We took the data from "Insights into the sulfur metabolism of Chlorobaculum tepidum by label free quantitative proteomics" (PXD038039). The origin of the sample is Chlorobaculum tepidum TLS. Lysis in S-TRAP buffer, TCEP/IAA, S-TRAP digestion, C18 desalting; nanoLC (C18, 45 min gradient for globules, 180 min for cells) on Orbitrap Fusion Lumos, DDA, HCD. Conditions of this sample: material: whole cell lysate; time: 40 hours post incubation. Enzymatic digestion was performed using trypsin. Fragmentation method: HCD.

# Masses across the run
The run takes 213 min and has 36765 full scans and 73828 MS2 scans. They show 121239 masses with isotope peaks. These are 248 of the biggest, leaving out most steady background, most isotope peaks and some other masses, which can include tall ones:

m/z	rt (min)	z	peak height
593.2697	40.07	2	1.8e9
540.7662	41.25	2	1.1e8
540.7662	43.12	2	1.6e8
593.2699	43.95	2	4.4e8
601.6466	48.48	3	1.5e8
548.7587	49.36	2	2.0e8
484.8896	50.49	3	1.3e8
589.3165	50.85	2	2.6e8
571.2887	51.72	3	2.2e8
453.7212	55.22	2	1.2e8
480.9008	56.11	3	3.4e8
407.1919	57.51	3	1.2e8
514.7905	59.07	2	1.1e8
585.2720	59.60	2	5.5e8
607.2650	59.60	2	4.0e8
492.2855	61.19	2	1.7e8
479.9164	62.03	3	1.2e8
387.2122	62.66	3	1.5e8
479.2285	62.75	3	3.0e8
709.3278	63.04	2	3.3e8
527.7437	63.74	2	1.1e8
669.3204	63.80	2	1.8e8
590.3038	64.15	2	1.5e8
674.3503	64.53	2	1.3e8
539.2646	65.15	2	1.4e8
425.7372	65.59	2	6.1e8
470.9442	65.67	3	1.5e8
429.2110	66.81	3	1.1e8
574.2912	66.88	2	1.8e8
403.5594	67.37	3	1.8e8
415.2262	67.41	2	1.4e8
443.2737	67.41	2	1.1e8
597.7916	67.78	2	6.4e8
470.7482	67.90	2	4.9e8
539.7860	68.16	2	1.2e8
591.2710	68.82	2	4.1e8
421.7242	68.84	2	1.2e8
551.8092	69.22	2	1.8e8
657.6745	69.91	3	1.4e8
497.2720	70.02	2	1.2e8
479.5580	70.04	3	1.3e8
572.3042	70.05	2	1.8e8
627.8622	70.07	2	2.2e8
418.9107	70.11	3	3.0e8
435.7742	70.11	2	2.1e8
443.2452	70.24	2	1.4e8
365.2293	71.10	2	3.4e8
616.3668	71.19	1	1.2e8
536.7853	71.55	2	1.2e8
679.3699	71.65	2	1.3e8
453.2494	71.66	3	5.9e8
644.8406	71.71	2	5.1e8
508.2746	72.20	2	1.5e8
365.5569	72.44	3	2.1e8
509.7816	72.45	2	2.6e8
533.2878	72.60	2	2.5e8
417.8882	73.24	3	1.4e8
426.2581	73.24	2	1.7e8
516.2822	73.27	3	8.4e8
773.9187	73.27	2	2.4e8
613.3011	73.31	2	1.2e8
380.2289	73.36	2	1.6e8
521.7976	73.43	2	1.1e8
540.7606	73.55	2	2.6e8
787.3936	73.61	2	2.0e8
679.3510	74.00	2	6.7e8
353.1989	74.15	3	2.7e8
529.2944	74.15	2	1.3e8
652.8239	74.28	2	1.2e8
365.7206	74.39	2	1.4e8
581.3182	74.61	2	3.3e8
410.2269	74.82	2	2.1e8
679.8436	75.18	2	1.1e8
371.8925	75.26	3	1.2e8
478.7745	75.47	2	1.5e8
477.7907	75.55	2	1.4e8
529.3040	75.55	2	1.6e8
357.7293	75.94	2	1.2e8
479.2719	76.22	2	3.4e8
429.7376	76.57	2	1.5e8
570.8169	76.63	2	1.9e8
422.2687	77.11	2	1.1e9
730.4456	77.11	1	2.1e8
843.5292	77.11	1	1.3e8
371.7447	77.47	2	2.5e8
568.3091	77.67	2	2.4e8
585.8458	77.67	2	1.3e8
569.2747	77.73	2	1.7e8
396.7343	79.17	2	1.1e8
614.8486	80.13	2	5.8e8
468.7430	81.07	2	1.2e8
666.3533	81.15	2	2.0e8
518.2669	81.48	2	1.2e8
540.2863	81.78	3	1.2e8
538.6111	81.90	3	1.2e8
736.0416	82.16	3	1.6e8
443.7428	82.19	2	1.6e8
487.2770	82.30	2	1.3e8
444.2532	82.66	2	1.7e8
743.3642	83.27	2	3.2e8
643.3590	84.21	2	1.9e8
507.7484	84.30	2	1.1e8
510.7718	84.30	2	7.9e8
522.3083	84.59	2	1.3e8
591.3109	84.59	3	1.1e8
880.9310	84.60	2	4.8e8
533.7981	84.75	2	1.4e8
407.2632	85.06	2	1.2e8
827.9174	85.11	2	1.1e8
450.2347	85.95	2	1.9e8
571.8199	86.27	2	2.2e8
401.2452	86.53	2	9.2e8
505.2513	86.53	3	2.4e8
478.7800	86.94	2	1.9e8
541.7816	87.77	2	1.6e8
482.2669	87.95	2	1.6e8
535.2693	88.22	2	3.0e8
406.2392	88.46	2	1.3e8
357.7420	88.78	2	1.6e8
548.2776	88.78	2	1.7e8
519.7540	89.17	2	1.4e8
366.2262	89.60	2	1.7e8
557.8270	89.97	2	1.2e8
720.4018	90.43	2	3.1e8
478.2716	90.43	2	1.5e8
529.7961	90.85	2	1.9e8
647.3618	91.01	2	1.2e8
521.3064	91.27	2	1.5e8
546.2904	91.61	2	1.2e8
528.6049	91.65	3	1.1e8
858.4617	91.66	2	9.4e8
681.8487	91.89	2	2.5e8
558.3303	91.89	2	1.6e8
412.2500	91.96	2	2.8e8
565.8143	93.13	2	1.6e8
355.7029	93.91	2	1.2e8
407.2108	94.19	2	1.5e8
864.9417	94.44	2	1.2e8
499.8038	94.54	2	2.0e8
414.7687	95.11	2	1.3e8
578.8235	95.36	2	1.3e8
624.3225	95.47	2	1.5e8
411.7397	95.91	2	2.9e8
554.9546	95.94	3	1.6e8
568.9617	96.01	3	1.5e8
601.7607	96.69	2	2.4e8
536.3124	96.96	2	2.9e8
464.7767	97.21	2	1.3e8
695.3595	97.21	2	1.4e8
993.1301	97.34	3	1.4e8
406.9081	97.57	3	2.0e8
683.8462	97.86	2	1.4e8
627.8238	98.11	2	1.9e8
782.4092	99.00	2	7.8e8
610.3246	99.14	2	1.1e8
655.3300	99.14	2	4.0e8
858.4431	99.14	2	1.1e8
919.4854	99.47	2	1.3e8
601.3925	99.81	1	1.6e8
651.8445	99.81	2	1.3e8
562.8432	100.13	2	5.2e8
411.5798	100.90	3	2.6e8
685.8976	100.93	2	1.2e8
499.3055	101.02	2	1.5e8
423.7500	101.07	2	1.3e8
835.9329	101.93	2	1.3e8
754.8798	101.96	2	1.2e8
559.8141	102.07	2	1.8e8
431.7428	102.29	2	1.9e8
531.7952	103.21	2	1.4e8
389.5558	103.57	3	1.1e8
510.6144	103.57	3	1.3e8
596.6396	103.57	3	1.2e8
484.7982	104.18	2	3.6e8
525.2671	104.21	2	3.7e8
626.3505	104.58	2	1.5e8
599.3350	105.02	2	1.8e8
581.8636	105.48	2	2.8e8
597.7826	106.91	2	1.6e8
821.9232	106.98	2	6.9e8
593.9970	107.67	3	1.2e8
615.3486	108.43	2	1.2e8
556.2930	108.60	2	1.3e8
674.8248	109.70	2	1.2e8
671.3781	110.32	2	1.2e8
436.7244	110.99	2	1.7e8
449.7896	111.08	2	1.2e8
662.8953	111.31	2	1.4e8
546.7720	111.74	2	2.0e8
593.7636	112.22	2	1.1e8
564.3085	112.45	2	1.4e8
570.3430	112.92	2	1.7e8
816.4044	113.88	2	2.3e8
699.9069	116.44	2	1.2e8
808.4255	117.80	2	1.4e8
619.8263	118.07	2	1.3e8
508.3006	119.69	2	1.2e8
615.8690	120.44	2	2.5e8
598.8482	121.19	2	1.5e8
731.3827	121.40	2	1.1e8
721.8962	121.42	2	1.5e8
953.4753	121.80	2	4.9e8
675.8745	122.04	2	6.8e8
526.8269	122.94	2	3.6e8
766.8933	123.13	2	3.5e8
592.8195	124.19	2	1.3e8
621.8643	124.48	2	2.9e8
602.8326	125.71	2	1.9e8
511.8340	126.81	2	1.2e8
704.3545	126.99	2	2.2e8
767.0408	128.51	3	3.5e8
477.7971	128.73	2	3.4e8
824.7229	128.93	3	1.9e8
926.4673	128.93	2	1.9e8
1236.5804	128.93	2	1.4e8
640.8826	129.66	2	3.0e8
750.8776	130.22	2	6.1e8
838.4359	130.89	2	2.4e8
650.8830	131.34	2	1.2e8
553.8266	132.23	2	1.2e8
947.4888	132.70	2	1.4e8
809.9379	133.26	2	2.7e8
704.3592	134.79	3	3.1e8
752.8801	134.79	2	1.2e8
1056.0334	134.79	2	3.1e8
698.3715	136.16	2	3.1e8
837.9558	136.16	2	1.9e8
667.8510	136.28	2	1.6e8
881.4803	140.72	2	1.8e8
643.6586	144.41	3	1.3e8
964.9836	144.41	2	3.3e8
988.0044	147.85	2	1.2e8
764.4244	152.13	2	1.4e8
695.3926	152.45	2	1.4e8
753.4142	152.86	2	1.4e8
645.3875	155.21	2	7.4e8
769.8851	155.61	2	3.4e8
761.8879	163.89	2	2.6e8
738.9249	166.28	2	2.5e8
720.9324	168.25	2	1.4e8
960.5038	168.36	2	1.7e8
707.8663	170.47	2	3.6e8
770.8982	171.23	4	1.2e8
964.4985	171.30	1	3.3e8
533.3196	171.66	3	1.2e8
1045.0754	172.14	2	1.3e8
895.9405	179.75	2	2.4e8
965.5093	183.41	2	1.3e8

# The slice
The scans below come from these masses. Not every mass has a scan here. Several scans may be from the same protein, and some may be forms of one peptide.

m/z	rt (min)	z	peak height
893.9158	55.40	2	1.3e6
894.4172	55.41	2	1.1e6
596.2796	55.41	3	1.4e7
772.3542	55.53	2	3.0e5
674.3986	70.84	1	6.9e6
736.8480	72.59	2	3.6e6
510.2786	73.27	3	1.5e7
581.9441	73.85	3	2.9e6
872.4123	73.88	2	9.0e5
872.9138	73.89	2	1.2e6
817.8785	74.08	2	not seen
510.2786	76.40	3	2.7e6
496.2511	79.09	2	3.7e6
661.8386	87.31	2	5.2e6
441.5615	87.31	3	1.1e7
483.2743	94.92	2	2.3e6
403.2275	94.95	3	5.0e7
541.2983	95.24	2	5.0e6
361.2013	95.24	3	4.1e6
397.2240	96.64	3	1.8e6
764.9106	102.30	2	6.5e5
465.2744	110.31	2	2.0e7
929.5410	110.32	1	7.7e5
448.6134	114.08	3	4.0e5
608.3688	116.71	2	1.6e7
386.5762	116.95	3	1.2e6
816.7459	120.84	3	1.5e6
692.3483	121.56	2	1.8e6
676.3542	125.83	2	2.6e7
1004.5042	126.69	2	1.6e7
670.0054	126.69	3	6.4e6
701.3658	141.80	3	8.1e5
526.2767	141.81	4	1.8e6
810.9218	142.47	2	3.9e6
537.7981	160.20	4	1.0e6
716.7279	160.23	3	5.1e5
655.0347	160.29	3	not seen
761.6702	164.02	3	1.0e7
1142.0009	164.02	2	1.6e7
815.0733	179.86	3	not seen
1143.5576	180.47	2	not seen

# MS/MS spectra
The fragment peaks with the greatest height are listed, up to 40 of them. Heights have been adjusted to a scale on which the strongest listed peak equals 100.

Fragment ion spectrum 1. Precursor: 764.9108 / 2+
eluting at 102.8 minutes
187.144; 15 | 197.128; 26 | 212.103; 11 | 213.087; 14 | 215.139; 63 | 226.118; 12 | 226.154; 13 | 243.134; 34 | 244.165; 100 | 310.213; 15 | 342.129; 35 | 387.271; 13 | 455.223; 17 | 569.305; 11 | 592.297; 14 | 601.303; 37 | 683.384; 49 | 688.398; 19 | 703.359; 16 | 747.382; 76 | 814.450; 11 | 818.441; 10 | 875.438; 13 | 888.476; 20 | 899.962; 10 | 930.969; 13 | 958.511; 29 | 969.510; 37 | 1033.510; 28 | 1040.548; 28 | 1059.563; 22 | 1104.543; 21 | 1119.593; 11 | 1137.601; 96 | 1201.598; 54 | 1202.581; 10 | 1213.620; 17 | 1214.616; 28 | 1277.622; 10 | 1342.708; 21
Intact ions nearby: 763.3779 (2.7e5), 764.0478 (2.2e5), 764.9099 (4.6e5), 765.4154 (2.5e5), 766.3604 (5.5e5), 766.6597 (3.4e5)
Hits:
* LTIPAGTQPNTM[Oxidation]LR, strong, 90%
Source protein: Chaperone protein DnaJ (dnaJ, Q8KCD8)
What each peak is: y6 (747.382); y7 (875.438); y9 (1033.510); y10 (1104.543); y11 (1201.598); y11²⁺ (601.303); b2 (215.139); y6-CH4SO (683.384); y9-CH4SO (969.510); y10-CH4SO (1040.548); y11-CH4SO (1137.601); y11-CH4SO²⁺ (569.305); y11-H2O²⁺ (592.297); b2-H2O (197.128); b3-H2O (310.213); a2 (187.144); int(PAG) (226.118); int(PAGTQ) (455.223)

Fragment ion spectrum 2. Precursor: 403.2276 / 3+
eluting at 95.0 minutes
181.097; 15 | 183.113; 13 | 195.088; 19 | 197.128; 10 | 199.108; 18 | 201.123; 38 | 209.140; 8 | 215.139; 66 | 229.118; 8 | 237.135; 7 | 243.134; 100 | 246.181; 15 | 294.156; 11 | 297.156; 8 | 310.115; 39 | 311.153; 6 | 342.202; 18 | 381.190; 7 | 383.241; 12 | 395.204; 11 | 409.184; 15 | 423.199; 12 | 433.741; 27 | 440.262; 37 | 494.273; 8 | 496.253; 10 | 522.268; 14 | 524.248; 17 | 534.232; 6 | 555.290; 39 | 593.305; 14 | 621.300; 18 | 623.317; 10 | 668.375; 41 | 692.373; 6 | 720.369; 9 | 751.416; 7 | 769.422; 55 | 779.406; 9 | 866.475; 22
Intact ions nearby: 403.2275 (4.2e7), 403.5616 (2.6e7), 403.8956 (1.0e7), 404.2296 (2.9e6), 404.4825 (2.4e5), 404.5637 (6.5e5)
Hits:
* IEVPTLDGHVK, very strong, 99%
Source protein: Chaperone protein DnaJ (dnaJ, Q8KCD8)
What each peak is: y2 (246.181); y3 (383.241); y4 (440.262); y5 (555.290); y6 (668.375); y7 (769.422); y8 (866.475); y8²⁺ (433.741); b2 (243.134); b3 (342.202); y7-H2O (751.416); a2 (215.139); int(PT-H2O) (181.097); int(GH) (195.088); int(VP) (197.128); int(PT) (199.108); int(EV-CO) (201.123); int(HV-CO) (209.140); int(EV) (229.118); int(HV) (237.135); int(GHV) (294.156); int(DGH) (310.115); int(DGHV) (409.184); int(LDGH) (423.199); int(PTLDGH) (621.300)

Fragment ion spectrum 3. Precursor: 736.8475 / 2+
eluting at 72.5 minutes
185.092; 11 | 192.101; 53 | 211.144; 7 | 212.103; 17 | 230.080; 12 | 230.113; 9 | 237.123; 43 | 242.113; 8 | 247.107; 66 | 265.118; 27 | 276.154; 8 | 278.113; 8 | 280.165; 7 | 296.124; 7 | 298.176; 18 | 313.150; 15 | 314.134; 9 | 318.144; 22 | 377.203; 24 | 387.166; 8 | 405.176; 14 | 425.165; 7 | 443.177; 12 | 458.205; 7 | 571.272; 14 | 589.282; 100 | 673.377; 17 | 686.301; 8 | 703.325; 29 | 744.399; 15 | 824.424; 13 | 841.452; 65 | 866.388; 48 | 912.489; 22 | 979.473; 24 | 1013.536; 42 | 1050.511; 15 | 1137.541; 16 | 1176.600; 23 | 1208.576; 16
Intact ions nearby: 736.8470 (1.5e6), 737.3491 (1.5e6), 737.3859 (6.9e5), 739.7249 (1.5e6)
Hits:
* YTASAIYNPDTEK, very strong, 99%
Source protein: Uncharacterized protein (CT0984, Q8KDR1)
What each peak is: y2 (276.154); y3 (377.203); y5 (589.282); y6 (703.325); y7 (866.388); y8 (979.473); y9 (1050.511); y10 (1137.541); y11 (1208.576); b2 (265.118); y5-H2O (571.272); y6-NH3 (686.301); b2-H2O (247.107); b3-H2O (318.144); b4-H2O (405.176); a2 (237.123); int(NP) (212.103); int(ASA) (230.113); int(YN) (278.113); int(PDT-H2O) (296.124); int(PDT) (314.134); int(PDTE) (443.177)

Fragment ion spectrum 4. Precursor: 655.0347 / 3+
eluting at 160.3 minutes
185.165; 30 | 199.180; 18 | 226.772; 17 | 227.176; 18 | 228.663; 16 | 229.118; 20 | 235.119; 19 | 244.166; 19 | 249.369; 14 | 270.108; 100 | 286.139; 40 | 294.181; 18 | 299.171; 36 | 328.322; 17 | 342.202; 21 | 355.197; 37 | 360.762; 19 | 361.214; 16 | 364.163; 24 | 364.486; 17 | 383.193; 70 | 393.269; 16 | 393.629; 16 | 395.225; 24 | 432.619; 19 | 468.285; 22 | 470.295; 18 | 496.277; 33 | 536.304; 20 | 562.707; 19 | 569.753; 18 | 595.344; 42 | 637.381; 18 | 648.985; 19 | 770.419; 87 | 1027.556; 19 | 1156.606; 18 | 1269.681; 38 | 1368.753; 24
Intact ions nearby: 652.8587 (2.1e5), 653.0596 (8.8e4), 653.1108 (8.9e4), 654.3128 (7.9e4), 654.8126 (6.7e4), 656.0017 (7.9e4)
Hits:
* PGDLIVVIEEKPHELFK, very strong, 99%
Source protein: Chaperone protein DnaJ (dnaJ, Q8KCD8)
What each peak is: y2 (294.181); y4 (536.304); y6 (770.419); y8 (1027.556); y9 (1156.606); y10 (1269.681); y11 (1368.753); b3 (270.108); b4 (383.193); b5 (496.277); b6 (595.344); a4 (355.197); a5 (468.285); int(LI-CO) (199.180); int(LI) (227.176); int(DL) (229.118); int(PH) (235.119); int(GDL) (286.139); int(DLI) (342.202); int(PHE) (364.163)

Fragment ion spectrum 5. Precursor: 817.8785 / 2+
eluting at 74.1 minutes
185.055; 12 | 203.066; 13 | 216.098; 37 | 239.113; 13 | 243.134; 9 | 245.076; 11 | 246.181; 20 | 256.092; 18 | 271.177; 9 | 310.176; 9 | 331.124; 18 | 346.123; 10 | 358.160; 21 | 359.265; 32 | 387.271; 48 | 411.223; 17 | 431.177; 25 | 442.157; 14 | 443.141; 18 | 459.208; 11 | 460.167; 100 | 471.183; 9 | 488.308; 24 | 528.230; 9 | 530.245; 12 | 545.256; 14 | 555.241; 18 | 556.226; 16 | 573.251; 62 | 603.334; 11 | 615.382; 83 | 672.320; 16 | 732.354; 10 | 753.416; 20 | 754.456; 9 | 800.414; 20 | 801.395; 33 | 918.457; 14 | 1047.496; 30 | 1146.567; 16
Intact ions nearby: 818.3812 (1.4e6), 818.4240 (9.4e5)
Hits:
* DSANTVEVSGTYTYK, very strong, 99%
Source protein: Uncharacterized protein (CT0984, Q8KDR1)
What each peak is: y2 (310.176); y3 (411.223); y6 (732.354); y8 (918.457); y9 (1047.496); y10 (1146.567); b2 (203.066); y12-H2O²⁺ (672.320); b2-H2O (185.055); b3-H2O (256.092); b5-H2O (471.183)

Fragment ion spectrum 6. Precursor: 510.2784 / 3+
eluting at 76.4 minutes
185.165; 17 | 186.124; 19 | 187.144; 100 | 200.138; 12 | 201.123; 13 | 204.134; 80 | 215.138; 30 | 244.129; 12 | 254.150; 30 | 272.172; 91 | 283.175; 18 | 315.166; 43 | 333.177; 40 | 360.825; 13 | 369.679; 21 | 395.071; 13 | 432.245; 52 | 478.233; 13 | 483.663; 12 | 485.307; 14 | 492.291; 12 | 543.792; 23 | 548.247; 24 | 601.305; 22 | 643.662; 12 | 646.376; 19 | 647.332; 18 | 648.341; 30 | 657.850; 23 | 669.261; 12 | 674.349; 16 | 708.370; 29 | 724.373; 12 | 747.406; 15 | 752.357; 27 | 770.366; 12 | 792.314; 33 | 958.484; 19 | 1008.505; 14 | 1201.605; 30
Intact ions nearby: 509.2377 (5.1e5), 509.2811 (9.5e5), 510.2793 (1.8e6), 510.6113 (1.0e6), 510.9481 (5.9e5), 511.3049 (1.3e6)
Same neutral mass as scan 1, in a different charge state, but 26 min earlier. The peaks in common include scan 1's b2, y11 and y11²⁺.
Hits:
* LTIPAGTQPNTM[Oxidation]LR, weak, 60%
Source protein: Chaperone protein DnaJ (dnaJ, Q8KCD8), if the peptide is right
What each peak is: y11 (1201.605); y11²⁺ (601.305); y12²⁺ (657.850); y13²⁺ (708.370); b2 (215.138); y8-H2O (958.484); a2 (187.144)

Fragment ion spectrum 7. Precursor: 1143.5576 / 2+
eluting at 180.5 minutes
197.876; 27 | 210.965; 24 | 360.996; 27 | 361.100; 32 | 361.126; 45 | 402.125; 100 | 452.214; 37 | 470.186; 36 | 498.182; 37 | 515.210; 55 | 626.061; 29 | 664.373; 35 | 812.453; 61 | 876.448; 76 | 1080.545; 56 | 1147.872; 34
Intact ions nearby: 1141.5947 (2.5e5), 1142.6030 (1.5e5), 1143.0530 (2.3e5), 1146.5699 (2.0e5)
Hits:
* NGDDIIYDLSVGFPDLVM[Oxidation]GTK via the M+1 peak, strong, 90%
Source protein: Chaperone protein DnaJ (dnaJ, Q8KCD8)
What each peak is: y4 (452.214); y6 (664.373); y8 (876.448); y10 (1080.545); b4 (402.125); b5 (515.210); y8-CH4SO (812.453); b5-NH3 (498.182)

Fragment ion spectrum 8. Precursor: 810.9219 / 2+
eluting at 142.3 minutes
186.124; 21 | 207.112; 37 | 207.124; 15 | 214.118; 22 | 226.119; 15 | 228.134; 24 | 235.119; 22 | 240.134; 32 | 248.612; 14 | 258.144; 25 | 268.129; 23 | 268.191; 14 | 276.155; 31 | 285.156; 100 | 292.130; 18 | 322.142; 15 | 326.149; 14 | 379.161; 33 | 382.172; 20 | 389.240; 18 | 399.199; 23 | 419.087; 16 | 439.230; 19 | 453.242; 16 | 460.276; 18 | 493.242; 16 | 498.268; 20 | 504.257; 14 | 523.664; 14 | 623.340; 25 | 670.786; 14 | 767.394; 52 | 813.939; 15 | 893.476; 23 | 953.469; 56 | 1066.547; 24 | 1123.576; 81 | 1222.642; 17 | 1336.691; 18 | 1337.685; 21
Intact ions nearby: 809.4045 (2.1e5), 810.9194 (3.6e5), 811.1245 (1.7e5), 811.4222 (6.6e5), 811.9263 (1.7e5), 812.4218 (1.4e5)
Hits:
* NGLNVGLWGSYAIEK, very strong, 99%
Source protein: Uncharacterized protein (CT0984, Q8KDR1)
What each peak is: y2 (276.155); y3 (389.240); y4 (460.276); y5 (623.340); y7 (767.394); y8 (953.469); y9 (1066.547); y10 (1123.576); y11 (1222.642); y12 (1336.691); b3 (285.156); b4 (399.199); b5 (498.268); y2-H2O (258.144); b3-NH3 (268.129); b4-NH3 (382.172); int(NV-CO) (186.124); int(NV) (214.118); int(LN) (228.134); int(SYA) (322.142); int(GSYA) (379.161); y12 13C (1337.685)

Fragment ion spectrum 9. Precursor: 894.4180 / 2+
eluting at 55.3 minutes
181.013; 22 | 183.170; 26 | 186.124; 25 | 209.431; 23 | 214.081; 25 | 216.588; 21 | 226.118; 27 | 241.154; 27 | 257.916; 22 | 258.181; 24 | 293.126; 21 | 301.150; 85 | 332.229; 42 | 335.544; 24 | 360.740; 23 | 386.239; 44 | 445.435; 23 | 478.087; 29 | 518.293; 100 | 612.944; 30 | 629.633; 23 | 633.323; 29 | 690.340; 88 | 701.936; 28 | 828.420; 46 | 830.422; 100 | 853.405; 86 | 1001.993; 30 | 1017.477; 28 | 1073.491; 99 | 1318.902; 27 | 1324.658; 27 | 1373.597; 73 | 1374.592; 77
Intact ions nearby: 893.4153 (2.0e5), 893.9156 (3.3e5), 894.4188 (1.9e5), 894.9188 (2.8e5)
Hits:
* ATAGLGNEGYYGDGEGKK via the M+1 peak, strong, 90%
Source protein: Uncharacterized protein (CT0984, Q8KDR1)
What each peak is: y3 (332.229); y5 (518.293); y6 (633.323); y7 (690.340); y8 (853.405); y10 (1073.491); y13 (1373.597); b4 (301.150); y2-NH3 (258.181); b3-H2O (226.118); int(GK) (186.124); y13 13C (1374.592)

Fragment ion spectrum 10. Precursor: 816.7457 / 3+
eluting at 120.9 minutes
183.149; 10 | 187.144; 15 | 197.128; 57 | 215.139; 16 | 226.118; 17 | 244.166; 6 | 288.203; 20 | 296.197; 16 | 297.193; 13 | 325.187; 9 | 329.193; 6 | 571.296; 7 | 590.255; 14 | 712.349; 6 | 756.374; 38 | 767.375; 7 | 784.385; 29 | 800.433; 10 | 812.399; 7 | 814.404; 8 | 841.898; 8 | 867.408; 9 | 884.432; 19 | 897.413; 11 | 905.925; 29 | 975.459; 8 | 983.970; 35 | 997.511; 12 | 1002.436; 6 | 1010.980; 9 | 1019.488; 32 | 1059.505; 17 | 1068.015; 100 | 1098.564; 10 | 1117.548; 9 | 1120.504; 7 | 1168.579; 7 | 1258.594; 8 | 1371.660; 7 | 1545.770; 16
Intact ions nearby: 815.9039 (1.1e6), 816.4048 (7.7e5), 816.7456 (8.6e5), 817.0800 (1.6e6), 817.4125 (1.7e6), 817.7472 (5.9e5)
Hits:
* ITVPAGVQDGNYLTLQGQGNAGPR, carrying a sodium ion in place of a proton (+21.982 Da) at an undetermined site, strong, 90%
Source protein: Chaperone protein DnaJ (dnaJ, Q8KCD8)
What each peak is: y3 (329.193); y6 (571.296); y8 (756.374); y9 (884.432); y10 (997.511); y11 (1098.564); y15 (1545.770); y16²⁺ (841.898); y17²⁺ (905.925); y19²⁺ (983.970); y20²⁺ (1019.488); y21²⁺ (1068.015); y21³⁺ (712.349); y22²⁺ (1117.548); b2 (215.139); y9-NH3 (867.408); y17-NH3²⁺ (897.413); y19-NH3²⁺ (975.459); y20-NH3²⁺ (1010.980); y21-NH3²⁺ (1059.505); b2-H2O (197.128); b3-H2O (296.197); a2 (187.144); int(PAG) (226.118); int(VPAG) (325.187); int(PAGVQD[Cation:Na]) (590.255)

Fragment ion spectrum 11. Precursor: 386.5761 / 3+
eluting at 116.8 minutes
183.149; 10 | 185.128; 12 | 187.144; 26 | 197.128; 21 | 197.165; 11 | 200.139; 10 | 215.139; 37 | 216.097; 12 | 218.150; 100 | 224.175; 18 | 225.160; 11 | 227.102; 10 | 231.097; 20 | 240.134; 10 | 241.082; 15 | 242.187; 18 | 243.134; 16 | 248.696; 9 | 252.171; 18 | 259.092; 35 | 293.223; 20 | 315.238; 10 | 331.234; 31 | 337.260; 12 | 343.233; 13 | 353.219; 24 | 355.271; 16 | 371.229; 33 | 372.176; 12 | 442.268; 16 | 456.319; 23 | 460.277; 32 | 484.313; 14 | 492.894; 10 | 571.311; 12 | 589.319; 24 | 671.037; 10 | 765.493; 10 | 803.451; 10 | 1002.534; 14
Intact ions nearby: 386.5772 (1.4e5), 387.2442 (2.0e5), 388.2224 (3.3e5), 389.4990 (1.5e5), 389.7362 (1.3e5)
Hits:
* LKLTLEEIAK, very strong, 99%
Source protein: Chaperone protein DnaJ (dnaJ, Q8KCD8)
What each peak is: y2 (218.150); y3 (331.234); y4 (460.277); y5 (589.319); y7 (803.451); b2 (242.187); b3 (355.271); b4 (456.319); y2-H2O (200.139); y4-H2O (442.268); y5-H2O (571.311); b2-H2O (224.175); b2-NH3 (225.160); b3-H2O (337.260); int(IA) (185.128); int(LT-CO) (187.144); int(LT-H2O) (197.128); int(LT) (215.139); int(EE-CO) (231.097); int(EE-H2O) (241.082); int(LE) (243.134); int(EE) (259.092); int(KLT) (343.233); int(LEE) (372.176)

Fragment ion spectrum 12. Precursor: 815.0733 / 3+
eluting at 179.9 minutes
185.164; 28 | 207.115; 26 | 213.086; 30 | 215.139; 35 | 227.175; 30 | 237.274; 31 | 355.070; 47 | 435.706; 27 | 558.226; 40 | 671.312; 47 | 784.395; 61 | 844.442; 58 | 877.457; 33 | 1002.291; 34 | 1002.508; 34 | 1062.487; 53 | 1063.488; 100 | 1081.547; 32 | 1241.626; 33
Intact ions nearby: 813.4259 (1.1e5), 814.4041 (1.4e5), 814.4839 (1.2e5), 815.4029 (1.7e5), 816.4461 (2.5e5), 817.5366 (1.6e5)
Hits:
* RNGDDIIYDLSVGFPDLVM[Oxidation]GTK via the M+2 peak, weak, 60%
Source protein: Chaperone protein DnaJ (dnaJ, Q8KCD8), if the peptide is right
What each peak is: b5 (558.226); b6 (671.312); b7 (784.395); b9 (1062.487); b9 13C (1063.488)

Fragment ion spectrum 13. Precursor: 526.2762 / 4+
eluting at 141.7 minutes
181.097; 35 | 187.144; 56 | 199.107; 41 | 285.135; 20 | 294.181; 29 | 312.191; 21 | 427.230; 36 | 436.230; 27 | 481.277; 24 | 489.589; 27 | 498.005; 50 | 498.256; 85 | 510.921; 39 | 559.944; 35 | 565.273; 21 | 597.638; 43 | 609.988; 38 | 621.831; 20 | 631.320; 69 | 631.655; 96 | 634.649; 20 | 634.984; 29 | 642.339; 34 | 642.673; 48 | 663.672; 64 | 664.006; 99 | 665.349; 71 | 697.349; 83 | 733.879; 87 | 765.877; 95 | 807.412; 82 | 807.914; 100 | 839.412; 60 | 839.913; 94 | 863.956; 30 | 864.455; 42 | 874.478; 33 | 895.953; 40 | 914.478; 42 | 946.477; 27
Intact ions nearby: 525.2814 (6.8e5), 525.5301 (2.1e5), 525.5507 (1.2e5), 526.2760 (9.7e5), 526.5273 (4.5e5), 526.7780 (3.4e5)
Hits:
* IPTLFHSM[Oxidation]ERPVLEFNR, very strong, 99%
Source protein: Orotidine-5'-phosphate decarboxylase (pyrF, Q8KG39)
What each peak is: y3 (436.230); y4 (565.273); y7 (874.478); y11²⁺ (697.349); y12²⁺ (765.877); y12³⁺ (510.921); y13²⁺ (839.412); y13³⁺ (559.944); y14²⁺ (895.953); y14³⁺ (597.638); y15²⁺ (946.477); y15³⁺ (631.320); y16³⁺ (663.672); y16⁴⁺ (498.005); b3 (312.191); y11-CH4SO²⁺ (665.349); y12-CH4SO²⁺ (733.879); y13-CH4SO²⁺ (807.412); y14-CH4SO²⁺ (863.956); y15-CH4SO²⁺ (914.478); b3-H2O (294.181); y16⁴⁺ 13C (498.256); y15³⁺ 13C (631.655); y16³⁺ 13C (664.006); y13-CH4SO²⁺ 13C (807.914); y13²⁺ 13C (839.913); y14-CH4SO²⁺ 13C (864.455)

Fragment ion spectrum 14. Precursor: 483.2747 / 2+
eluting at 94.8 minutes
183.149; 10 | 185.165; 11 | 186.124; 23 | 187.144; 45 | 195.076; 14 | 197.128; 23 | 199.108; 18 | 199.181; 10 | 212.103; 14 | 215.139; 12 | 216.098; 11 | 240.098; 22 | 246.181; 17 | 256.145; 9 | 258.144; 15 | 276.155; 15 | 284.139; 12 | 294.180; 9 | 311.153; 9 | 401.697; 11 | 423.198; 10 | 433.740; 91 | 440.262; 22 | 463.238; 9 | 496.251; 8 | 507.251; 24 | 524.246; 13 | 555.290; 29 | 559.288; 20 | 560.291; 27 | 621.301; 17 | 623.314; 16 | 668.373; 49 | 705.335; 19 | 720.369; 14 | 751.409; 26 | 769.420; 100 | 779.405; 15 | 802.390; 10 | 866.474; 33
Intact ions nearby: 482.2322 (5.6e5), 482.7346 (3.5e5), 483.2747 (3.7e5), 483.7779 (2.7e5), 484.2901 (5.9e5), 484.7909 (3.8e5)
Against scan 2, this peptide measures about 242.13 Da lighter. The two peak together, so the shorter may have broken off the longer in the ion source. The peaks in common include that scan's y2, y4, y5, y6, y7, y8 and y8²⁺.
Hits:
* VPTLDGHVK, very strong, 99%
Source protein: Chaperone protein DnaJ (dnaJ, Q8KCD8)
What each peak is: y2 (246.181); y4 (440.262); y5 (555.290); y6 (668.373); y7 (769.420); y8 (866.474); y8²⁺ (433.740); b2 (197.128); b7 (720.369); y7-H2O (751.409); int(TL-CO) (187.144); int(PT) (199.108); int(TL) (215.139); int(LDGH) (423.198); int(PTLDGH) (621.301)

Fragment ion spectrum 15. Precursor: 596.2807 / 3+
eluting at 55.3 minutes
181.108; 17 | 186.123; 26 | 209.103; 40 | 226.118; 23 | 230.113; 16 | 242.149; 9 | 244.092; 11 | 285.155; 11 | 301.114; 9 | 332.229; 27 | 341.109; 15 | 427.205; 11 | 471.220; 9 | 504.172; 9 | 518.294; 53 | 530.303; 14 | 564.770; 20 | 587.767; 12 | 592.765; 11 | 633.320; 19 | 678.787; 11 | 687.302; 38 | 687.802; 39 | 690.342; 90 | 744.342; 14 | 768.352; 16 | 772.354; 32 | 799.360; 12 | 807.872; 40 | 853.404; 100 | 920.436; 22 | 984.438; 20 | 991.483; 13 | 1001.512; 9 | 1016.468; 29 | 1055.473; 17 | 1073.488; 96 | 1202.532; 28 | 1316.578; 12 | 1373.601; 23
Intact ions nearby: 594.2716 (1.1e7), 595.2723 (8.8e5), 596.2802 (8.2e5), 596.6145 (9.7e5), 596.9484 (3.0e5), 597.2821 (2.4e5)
Hits:
* ATAGLGNEGYYGDGEGKK, very strong, 99%
Source protein: Uncharacterized protein (CT0984, Q8KDR1)
What each peak is: y3 (332.229); y5 (518.294); y6 (633.320); y7 (690.342); y8 (853.404); y8²⁺ (427.205); y9 (1016.468); y10 (1073.488); y11 (1202.532); y12 (1316.578); y13 (1373.601); y13²⁺ (687.302); y15²⁺ (772.354); y16²⁺ (807.872); y10-H2O (1055.473); y11-H2O²⁺ (592.765); y13-NH3²⁺ (678.787); y16-NH3²⁺ (799.360); b3-H2O (226.118); int(GK) (186.123); int(TAG) (230.113); int(AGL) (242.149); int(NE) (244.092); int(LGN) (285.155); int(GNE) (301.114); y13²⁺ 13C (687.802)

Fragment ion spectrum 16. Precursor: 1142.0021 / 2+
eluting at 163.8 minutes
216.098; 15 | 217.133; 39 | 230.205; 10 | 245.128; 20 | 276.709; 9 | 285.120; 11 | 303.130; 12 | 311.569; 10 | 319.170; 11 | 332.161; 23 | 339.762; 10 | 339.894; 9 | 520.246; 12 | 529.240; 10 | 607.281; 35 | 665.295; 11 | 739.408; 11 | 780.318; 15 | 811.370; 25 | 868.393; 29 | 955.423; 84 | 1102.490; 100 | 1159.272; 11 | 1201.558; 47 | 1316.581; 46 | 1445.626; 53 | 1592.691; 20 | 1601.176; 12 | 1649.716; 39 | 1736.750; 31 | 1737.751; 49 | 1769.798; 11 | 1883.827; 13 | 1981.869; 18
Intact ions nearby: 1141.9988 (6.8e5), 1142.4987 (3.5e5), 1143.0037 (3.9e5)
Hits:
* TGGSPFSGFEDVFSGGFSGSGSGR, very strong, 99%
Source protein: Chaperone protein DnaJ (dnaJ, Q8KCD8)
What each peak is: y3 (319.170); y6 (520.246); y7 (607.281); y9 (811.370); y10 (868.393); y11 (955.423); y12 (1102.490); y13 (1201.558); y14 (1316.581); y15 (1445.626); y16 (1592.691); y17 (1649.716); y18 (1736.750); y19 (1883.827); b3 (216.098); b4 (303.130); b4-H2O (285.120); b6-H2O (529.240); int(PF-CO) (217.133); int(PF) (245.128); int(SPF) (332.161); int(PFSGFE) (665.295); y18 13C (1737.751)

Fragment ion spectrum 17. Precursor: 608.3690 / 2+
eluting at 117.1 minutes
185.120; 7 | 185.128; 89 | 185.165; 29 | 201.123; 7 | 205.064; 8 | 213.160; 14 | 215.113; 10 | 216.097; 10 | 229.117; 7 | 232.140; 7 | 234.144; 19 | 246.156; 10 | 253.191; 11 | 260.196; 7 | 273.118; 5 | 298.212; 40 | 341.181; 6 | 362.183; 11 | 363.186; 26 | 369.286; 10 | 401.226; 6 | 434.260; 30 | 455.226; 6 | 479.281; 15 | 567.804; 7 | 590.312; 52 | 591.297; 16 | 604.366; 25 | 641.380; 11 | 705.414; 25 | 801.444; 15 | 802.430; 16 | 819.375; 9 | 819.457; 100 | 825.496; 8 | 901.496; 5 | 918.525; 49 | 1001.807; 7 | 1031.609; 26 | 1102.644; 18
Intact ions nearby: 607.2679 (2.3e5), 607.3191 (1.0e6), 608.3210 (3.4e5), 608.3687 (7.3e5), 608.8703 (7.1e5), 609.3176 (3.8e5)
Hits:
* LALVNTGISISK, very strong, 99%
Source protein: Uncharacterized protein (CT0984, Q8KDR1)
What each peak is: y2 (234.144); y4 (434.260); y6 (604.366); y7 (705.414); y8 (819.457); y9 (918.525); y10 (1031.609); y11 (1102.644); b2 (185.128); b3 (298.212); y8-H2O (801.444); y8-NH3 (802.430); y8-H2O²⁺ (401.226); y9-NH3 (901.496); int(LV-CO) (185.165); int(IS) (201.123); int(LV) (213.160); int(NT) (216.097); int(NTG) (273.118)

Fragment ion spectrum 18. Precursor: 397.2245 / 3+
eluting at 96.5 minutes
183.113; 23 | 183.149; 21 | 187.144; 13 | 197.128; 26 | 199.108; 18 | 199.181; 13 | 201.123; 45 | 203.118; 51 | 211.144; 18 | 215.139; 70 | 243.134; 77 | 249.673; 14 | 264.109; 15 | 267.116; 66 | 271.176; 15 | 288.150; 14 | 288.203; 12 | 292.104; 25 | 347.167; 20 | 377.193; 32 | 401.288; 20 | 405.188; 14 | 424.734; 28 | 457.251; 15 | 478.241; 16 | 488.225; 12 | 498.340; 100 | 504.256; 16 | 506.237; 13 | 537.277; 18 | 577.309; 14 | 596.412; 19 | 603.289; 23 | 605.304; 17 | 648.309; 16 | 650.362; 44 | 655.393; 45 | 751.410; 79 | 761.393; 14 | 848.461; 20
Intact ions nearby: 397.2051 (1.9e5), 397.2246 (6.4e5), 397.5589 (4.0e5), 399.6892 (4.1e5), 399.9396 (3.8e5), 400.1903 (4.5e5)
Against scan 2, the neutral mass is about 18.01 Da lighter. The peaks in common include that scan's b2. Shifted by that mass, divided by the ion's charge: that scan's y5 to 537.277, y6 to 650.362, y7 to 751.410, y8 to 848.461, y8²⁺ to 424.734.
Hits:
* IEVPTLD[Dehydrated]GHVK, moderate, 80%
Source protein: Chaperone protein DnaJ (dnaJ, Q8KCD8), if the peptide is right
What each peak is: y5 (537.277); y6 (650.362); y7 (751.410); y8 (848.461); y8²⁺ (424.734); b2 (243.134); a2 (215.139); int(D[Dehydrated]GH) (292.104); int(LD[Dehydrated]GH) (405.188); int(PTLD[Dehydrated]GH) (603.289)

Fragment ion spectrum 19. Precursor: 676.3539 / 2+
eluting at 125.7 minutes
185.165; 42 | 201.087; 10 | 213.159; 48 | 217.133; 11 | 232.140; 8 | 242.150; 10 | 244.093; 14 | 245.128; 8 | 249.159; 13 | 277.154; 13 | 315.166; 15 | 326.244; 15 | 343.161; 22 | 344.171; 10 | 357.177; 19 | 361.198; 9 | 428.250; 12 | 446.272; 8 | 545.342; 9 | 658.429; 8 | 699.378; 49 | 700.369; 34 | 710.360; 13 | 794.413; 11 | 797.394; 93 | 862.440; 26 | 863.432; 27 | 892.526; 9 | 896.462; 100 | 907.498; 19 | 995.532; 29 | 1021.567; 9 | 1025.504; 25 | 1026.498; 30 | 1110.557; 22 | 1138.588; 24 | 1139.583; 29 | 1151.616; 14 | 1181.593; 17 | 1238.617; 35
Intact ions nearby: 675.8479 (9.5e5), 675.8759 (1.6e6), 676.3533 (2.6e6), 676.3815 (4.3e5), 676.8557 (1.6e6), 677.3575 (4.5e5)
Hits:
* IGADVVSSYVWR, very strong, 99%
Source protein: Uncharacterized protein (CT0984, Q8KDR1)
What each peak is: y2 (361.198); y5 (710.360); y6 (797.394); y7 (896.462); y8 (995.532); y9 (1110.557); y10 (1181.593); y11 (1238.617); b3 (242.150); b4 (357.177); y2-NH3 (344.171); int(GAD) (244.093); int(GADV) (343.161)
Probably mixed in: AEEESFLVTLGR (2+), giving b2 (201.087); y2 (232.140); y4 (446.272); y5 (545.342); y6 (658.429); y8 (892.526); y9 (1021.567)

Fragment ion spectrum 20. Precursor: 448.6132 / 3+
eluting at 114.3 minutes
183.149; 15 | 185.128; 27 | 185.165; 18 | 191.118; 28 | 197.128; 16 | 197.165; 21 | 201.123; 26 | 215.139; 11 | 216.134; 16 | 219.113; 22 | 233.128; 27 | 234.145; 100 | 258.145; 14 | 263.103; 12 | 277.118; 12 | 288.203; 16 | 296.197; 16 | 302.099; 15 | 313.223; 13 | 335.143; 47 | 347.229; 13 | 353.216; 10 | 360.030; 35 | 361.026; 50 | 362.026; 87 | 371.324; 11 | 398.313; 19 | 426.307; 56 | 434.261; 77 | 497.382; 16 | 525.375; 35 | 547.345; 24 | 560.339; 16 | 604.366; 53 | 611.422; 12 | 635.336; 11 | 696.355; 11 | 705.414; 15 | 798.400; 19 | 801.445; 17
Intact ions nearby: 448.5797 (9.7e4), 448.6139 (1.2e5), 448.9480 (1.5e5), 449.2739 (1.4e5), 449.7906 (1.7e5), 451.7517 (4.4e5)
Compared with scan 17, this peptide measures about 128.09 Da heavier. Shared peaks include scan 17's y2, y4, y6 and y7. Moved by the same mass: scan 17's b2 to 313.223 (b3 here), b3 to 426.307 (b4 here).
Hits:
* KLALVNTGISISK, very strong, 99%
Source protein: Uncharacterized protein (CT0984, Q8KDR1)
What each peak is: y2 (234.145); y3 (347.229); y4 (434.261); y5 (547.345); y6 (604.366); y7 (705.414); b3 (313.223); b4 (426.307); b5 (525.375); y2-H2O (216.134); y8-H2O (801.445); b3-NH3 (296.197); a4 (398.313); a5 (497.382); int(LA) (185.128); int(IS) (201.123); int(GIS) (258.145)

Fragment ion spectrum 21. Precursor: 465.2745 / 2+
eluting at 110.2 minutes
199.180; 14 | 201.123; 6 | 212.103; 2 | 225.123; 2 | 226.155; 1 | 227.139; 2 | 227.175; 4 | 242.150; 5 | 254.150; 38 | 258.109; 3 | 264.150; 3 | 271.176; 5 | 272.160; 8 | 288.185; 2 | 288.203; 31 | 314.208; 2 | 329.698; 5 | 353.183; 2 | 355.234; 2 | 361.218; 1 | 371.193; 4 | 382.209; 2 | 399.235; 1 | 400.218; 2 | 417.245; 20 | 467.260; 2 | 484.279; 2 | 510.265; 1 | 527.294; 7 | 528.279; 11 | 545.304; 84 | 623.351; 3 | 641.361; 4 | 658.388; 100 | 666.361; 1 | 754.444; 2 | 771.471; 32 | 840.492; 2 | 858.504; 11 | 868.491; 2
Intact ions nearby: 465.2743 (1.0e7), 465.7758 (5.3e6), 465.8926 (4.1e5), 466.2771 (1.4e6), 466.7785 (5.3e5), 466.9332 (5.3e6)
Hits:
* ASLLQELR, very strong, 99%
Source protein: Orotidine-5'-phosphate decarboxylase (pyrF, Q8KG39)
What each peak is: y2 (288.203); y3 (417.245); y4 (545.304); y5 (658.388); y5²⁺ (329.698); y6 (771.471); y7 (858.504); b3 (272.160); y2-NH3 (271.176); y3-H2O (399.235); y3-NH3 (400.218); y4-H2O (527.294); y4-NH3 (528.279); y4-H2O²⁺ (264.150); y5-NH3 (641.361); y6-NH3 (754.444); y7-H2O (840.492); b3-H2O (254.150); int(LL-CO) (199.180); int(SL) (201.123); int(LL) (227.175); int(LQ) (242.150); int(QE) (258.109); int(SLL) (314.208); int(LQE-H2O) (353.183); int(LLQ) (355.234); int(LQE) (371.193); int(LLQE) (484.279)

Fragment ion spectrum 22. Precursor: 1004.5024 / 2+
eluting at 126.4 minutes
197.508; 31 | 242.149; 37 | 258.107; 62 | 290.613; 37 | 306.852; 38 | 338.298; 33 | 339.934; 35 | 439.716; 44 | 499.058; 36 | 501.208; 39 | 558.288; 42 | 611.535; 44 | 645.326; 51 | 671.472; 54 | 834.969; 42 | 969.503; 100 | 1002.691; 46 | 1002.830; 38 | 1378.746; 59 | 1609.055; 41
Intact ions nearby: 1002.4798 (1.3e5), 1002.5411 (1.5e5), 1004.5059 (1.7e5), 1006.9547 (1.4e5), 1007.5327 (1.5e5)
Hits:
* GAEIGDSPAIQPNLSYTFK, strong, 90%
Source protein: Uncharacterized protein (CT0984, Q8KDR1)
What each peak is: y4 (558.288); y5 (645.326); y8 (969.503); y12 (1378.746); b3 (258.107)

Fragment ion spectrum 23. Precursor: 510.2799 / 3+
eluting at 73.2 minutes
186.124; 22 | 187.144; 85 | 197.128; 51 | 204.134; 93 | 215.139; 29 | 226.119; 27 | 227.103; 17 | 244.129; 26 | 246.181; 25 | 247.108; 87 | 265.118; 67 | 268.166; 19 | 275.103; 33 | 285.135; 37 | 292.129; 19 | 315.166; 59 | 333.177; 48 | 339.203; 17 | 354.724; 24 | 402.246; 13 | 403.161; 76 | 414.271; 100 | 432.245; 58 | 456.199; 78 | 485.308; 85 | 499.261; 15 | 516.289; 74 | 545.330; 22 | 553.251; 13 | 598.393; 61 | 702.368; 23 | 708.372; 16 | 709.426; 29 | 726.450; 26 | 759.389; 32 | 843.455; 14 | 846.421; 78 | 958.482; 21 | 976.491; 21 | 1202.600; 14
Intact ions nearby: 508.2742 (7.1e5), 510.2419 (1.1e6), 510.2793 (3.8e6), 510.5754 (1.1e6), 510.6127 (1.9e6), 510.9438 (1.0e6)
Hits:
* LTIPAGTQPNTM[Oxidation]LR, weak, 60%
Source protein: Chaperone protein DnaJ (dnaJ, Q8KCD8), if the peptide is right
What each peak is: y8 (976.491); y13²⁺ (708.372); b2 (215.139); y8-H2O (958.482); b2-H2O (197.128); a2 (187.144)
Probably mixed in: EYQIAPAVK (2+), giving y2 (246.181); y4 (414.271); y5 (485.308); y6 (598.393); y7 (726.450)

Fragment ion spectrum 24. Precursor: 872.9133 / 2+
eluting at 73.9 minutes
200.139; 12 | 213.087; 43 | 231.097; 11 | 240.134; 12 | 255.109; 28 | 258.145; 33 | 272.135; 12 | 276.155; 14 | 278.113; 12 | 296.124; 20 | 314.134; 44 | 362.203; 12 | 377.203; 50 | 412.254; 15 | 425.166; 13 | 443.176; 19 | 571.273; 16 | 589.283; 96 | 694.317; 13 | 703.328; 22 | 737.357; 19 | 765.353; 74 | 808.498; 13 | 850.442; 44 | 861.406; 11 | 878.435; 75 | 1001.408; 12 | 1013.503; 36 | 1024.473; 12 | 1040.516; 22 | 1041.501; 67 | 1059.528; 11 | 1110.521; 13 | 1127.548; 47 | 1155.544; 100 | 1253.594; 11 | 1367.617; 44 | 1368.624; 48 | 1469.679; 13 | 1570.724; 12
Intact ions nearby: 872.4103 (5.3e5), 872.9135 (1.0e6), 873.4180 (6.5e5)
Hits:
* DRYTASAIYNPDTEK via the M+1 peak, very strong, 99%
Source protein: Uncharacterized protein (CT0984, Q8KDR1)
What each peak is: y2 (276.155); y3 (377.203); y5 (589.283); y6 (703.328); b2 (272.135); b6 (694.317); b7 (765.353); b8 (878.435); b9 (1041.501); b10 (1155.544); b12 (1367.617); y2-H2O (258.145); y5-H2O (571.273); b2-NH3 (255.109); b8-NH3 (861.406); b9-NH3 (1024.473); a7 (737.357); a8 (850.442); a9 (1013.503); a10 (1127.548); int(PD) (213.087); int(TE) (231.097); int(YN) (278.113); int(PDT-H2O) (296.124); int(PDT) (314.134); int(PDTE) (443.176); b12 13C (1368.624)

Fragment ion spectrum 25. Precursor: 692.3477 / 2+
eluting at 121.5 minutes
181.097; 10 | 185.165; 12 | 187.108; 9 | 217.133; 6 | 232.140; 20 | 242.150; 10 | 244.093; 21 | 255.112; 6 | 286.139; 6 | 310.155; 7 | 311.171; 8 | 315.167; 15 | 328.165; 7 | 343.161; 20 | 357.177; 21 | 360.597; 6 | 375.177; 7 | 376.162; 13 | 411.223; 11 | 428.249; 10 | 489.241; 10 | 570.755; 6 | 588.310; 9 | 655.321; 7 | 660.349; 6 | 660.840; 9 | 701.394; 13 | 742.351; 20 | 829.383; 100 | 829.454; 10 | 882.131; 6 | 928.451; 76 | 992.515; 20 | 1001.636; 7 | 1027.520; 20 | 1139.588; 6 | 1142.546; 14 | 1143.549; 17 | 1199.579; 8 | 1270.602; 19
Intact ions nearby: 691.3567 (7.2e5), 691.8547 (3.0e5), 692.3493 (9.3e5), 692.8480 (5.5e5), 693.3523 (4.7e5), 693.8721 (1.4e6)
Against scan 19, this peptide measures about 31.99 Da heavier. Recurring here: that scan's b3 and b4. Moved by the same mass: that scan's y5 to 742.351, y6 to 829.383, y7 to 928.451, y8 to 1027.520, y9 to 1142.546.
Hits:
* IGADVVSSYVW[Dioxidation]R, strong, 85%
Source protein: Uncharacterized protein (CT0984, Q8KDR1)
What each peak is: y4 (655.321); y5 (742.351); y6 (829.383); y7 (928.451); y8 (1027.520); y9 (1142.546); y11 (1270.602); b3 (242.150); b4 (357.177); y2-H2O (375.177); y2-NH3 (376.162); int(VS) (187.108); int(GAD) (244.093); int(ADV) (286.139); int(GADV) (343.161); y9 13C (1143.549)

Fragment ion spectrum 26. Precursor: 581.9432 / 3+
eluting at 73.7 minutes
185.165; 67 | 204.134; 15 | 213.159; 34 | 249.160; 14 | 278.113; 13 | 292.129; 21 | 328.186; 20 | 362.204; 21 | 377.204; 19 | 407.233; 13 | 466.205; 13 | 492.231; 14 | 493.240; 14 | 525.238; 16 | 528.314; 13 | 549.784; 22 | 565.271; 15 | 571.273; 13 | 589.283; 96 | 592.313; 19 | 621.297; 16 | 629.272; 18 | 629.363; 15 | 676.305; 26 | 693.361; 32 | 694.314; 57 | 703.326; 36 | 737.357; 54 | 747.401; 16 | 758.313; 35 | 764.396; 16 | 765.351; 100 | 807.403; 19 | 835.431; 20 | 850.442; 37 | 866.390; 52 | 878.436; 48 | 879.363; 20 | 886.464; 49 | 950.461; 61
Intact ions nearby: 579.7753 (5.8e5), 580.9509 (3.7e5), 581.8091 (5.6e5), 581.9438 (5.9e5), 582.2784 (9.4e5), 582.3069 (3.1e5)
Against scan 3, this peptide measures about 271.13 Da heavier. The peaks in common include scan 3's y3, y5, y6 and y7.
Hits:
* DRYTASAIYNPDTEK, very strong, 99%
Source protein: Uncharacterized protein (CT0984, Q8KDR1)
What each peak is: y3 (377.204); y4 (492.231); y5 (589.283); y6 (703.326); y7 (866.390); b6 (694.314); b7 (765.351); b8 (878.436); y5-H2O (571.273); b6-H2O (676.305); a7 (737.357); a8 (850.442)

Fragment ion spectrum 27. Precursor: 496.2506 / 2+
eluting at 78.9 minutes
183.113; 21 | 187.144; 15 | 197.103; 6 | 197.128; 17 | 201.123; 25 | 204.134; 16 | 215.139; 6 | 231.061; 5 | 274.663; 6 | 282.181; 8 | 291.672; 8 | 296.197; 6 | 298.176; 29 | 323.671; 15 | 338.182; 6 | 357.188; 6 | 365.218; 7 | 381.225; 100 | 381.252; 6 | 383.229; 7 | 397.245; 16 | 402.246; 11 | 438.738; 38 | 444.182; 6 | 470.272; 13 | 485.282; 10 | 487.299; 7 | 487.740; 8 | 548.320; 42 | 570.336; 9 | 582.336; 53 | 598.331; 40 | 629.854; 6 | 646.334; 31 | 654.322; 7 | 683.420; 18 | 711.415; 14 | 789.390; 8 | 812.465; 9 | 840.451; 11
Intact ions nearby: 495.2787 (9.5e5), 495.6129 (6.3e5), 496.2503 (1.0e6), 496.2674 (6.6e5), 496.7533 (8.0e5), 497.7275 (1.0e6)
Hits:
* DDGRPLYR, strong, 90%
Source protein: Orotidine-5'-phosphate decarboxylase (pyrF, Q8KG39)
What each peak is: y2 (338.182); y4 (548.320); y4²⁺ (274.663); y6²⁺ (381.225); y7²⁺ (438.738); b2 (231.061); b4 (444.182); b6 (654.322); precursor-NH3²⁺ (487.740)

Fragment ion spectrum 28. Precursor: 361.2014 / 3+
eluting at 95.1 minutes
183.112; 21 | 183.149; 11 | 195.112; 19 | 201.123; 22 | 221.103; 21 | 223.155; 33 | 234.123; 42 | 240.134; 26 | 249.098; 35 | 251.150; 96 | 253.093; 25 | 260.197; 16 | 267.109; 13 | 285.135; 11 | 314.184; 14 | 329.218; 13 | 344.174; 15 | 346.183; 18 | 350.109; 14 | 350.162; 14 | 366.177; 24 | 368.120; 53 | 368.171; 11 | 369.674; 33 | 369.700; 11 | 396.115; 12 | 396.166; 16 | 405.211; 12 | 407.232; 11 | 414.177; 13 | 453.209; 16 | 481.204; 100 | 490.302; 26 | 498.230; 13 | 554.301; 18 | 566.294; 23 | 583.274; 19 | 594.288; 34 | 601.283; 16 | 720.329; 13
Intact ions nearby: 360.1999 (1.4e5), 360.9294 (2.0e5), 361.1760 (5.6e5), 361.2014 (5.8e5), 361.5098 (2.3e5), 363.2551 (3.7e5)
Hits:
* LHDDIKEVL, strong, 90%
Source protein: Orotidine-5'-phosphate decarboxylase (pyrF, Q8KG39)
What each peak is: b2 (251.150); b3 (366.177); b4 (481.204); b5 (594.288); a2 (223.155); a4 (453.209); a5 (566.294); int(HDD) (368.120)

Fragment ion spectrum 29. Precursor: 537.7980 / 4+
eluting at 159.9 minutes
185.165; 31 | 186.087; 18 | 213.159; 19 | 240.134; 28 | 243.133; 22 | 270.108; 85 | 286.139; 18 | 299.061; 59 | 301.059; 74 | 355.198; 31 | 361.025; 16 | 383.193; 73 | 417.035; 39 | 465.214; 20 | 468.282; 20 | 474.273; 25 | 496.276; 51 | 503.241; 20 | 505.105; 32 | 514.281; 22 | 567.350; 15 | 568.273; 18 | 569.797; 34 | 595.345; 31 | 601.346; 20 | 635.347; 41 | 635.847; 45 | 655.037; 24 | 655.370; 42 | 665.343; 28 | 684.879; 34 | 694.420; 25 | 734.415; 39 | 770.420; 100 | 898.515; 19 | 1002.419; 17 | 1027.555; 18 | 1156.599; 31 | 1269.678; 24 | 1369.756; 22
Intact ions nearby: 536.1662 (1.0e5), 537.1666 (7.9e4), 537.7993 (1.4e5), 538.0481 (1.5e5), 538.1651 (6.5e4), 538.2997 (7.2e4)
Relative to scan 4, this peptide measures about 185.08 Da heavier. The peaks in common include that scan's y6, y8, y9 and y10. Moved by the same mass: scan 4's b4 to 568.273 (b7 here).
Hits:
* GGAPGDLIVVIEEKPHELFK, strong, 90%
Source protein: Chaperone protein DnaJ (dnaJ, Q8KCD8)
What each peak is: y6 (770.420); y7 (898.515); y8 (1027.555); y8²⁺ (514.281); y9 (1156.599); y10 (1269.678); y10²⁺ (635.347); y11²⁺ (684.879); y12²⁺ (734.415); y17³⁺ (655.037); b3 (186.087); b7 (568.273); y9-H2O²⁺ (569.797); int(PGD) (270.108); int(GDL) (286.139); int(EKP) (355.198); int(PGDL) (383.193); int(PGDLI) (496.276); int(PGDLIV) (595.345); y10²⁺ 13C (635.847); y17³⁺ 13C (655.370)

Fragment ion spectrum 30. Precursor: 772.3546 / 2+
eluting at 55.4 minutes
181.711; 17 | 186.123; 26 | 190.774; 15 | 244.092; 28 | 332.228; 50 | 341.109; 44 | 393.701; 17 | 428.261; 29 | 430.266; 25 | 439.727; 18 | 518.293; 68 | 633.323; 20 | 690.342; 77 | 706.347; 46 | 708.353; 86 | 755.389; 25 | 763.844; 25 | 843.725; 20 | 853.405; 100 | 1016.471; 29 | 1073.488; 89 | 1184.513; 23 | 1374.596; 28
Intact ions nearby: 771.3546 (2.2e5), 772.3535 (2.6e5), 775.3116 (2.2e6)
Compared with scan 15, this peptide measures about 243.13 Da lighter. Shared peaks include that scan's y3, y5, y6, y7, y8, y9 and y10.
Hits:
* GLGNEGYYGDGEGKK, very strong, 99%
Source protein: Uncharacterized protein (CT0984, Q8KDR1)
What each peak is: y3 (332.228); y5 (518.293); y6 (633.323); y7 (690.342); y8 (853.405); y9 (1016.471); y10 (1073.488); y11-H2O (1184.513); precursor-NH3²⁺ (763.844); int(GK) (186.123); int(NE) (244.092)

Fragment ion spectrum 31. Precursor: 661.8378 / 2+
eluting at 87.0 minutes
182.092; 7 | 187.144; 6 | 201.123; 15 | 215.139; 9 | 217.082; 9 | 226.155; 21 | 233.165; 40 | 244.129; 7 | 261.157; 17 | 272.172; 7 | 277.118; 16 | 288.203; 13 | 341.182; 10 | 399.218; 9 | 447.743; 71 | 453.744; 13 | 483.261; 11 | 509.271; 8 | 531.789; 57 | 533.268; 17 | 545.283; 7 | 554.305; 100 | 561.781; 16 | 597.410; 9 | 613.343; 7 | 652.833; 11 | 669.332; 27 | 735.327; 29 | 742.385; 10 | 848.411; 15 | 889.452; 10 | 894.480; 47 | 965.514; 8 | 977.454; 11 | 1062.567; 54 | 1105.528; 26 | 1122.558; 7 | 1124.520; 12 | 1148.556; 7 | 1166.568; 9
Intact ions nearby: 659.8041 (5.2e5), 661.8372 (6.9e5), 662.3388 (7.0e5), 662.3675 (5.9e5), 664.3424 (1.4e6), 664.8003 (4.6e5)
Hits:
* SISEFEEAVRR, strong, 90%
Source protein: Orotidine-5'-phosphate decarboxylase (pyrF, Q8KG39)
What each peak is: y7²⁺ (453.744); y9 (1122.558); y9²⁺ (561.781); b2 (201.123); b10 (1148.556); y5-NH3 (613.343); y6-NH3 (742.385); y7-NH3 (889.452); y9-NH3 (1105.528); precursor-H2O²⁺ (652.833)

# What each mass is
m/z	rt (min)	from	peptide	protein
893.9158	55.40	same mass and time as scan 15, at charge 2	ATAGLGNEGYYGDGEGKK	Uncharacterized protein (Q8KDR1)
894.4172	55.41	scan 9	ATAGLGNEGYYGDGEGKK via the M+1 peak	Uncharacterized protein (Q8KDR1)
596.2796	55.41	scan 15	ATAGLGNEGYYGDGEGKK	Uncharacterized protein (Q8KDR1)
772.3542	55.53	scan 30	GLGNEGYYGDGEGKK	Uncharacterized protein (Q8KDR1)
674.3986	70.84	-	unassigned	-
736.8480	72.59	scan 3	YTASAIYNPDTEK	Uncharacterized protein (Q8KDR1)
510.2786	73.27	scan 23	LTIPAGTQPNTM[Oxidation]LR (uncertain)	dnaJ, if the peptide is right
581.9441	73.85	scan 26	DRYTASAIYNPDTEK	Uncharacterized protein (Q8KDR1)
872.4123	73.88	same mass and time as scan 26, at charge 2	DRYTASAIYNPDTEK	Uncharacterized protein (Q8KDR1)
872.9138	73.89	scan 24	DRYTASAIYNPDTEK via the M+1 peak	Uncharacterized protein (Q8KDR1)
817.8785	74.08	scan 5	DSANTVEVSGTYTYK	Uncharacterized protein (Q8KDR1)
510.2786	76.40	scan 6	LTIPAGTQPNTM[Oxidation]LR (uncertain)	dnaJ, if the peptide is right
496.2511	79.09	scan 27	DDGRPLYR	pyrF
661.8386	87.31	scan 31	SISEFEEAVRR	pyrF
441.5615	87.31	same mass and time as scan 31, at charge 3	SISEFEEAVRR	pyrF
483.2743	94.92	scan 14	VPTLDGHVK	dnaJ
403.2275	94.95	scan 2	IEVPTLDGHVK	dnaJ
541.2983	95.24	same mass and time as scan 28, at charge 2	LHDDIKEVL	pyrF
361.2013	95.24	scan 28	LHDDIKEVL	pyrF
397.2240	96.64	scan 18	IEVPTLD[Dehydrated]GHVK (uncertain)	dnaJ, if the peptide is right
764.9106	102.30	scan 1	LTIPAGTQPNTM[Oxidation]LR	dnaJ
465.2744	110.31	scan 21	ASLLQELR	pyrF
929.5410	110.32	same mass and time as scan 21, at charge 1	ASLLQELR	pyrF
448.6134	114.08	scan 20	KLALVNTGISISK	Uncharacterized protein (Q8KDR1)
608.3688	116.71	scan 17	LALVNTGISISK	Uncharacterized protein (Q8KDR1)
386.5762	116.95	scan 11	LKLTLEEIAK	dnaJ
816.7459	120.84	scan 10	ITVPAGVQDGNYLTLQGQGNAGPR and a sodium ion in place of a proton (+21.982 Da), position not fixed by the fragments	dnaJ
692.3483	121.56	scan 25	IGADVVSSYVW[Dioxidation]R	Uncharacterized protein (Q8KDR1)
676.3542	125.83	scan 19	IGADVVSSYVWR	Uncharacterized protein (Q8KDR1)
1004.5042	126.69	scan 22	GAEIGDSPAIQPNLSYTFK	Uncharacterized protein (Q8KDR1)
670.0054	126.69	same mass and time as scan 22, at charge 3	GAEIGDSPAIQPNLSYTFK	Uncharacterized protein (Q8KDR1)
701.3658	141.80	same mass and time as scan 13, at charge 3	IPTLFHSM[Oxidation]ERPVLEFNR	pyrF
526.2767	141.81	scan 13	IPTLFHSM[Oxidation]ERPVLEFNR	pyrF
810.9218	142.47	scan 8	NGLNVGLWGSYAIEK	Uncharacterized protein (Q8KDR1)
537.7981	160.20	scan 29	GGAPGDLIVVIEEKPHELFK	dnaJ
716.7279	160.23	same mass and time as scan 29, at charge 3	GGAPGDLIVVIEEKPHELFK	dnaJ
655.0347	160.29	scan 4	PGDLIVVIEEKPHELFK	dnaJ
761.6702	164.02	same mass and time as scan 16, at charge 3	TGGSPFSGFEDVFSGGFSGSGSGR	dnaJ
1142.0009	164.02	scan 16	TGGSPFSGFEDVFSGGFSGSGSGR	dnaJ
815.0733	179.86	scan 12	RNGDDIIYDLSVGFPDLVM[Oxidation]GTK via the M+2 peak (uncertain)	dnaJ, if the peptide is right
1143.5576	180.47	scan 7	NGDDIIYDLSVGFPDLVM[Oxidation]GTK via the M+1 peak	dnaJ

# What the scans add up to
- Scans 1, 2, 4, 7, 10, 11, 14, 16 and 29: 9 peptides of Chaperone protein DnaJ (dnaJ, Q8KCD8). These scans cover residues 111-134, 149-158, 245-288 and 290-335 of its 403 residues. Scans 6, 12, 18 and 23 may belong here too.
- Scans 3, 5, 8, 9, 15, 17, 19, 20, 22, 24, 25, 26 and 30: 10 peptides of Uncharacterized protein (CT0984, Q8KDR1). These scans cover residues 31-76, 126-140 and 177-221 of its 230 residues.
- Scans 13, 21, 27, 28 and 31: 5 peptides of Orotidine-5'-phosphate decarboxylase (pyrF, Q8KG39). These scans cover residues 30-46, 161-168, 192-199, 251-261 and 266-274 of its 274 residues.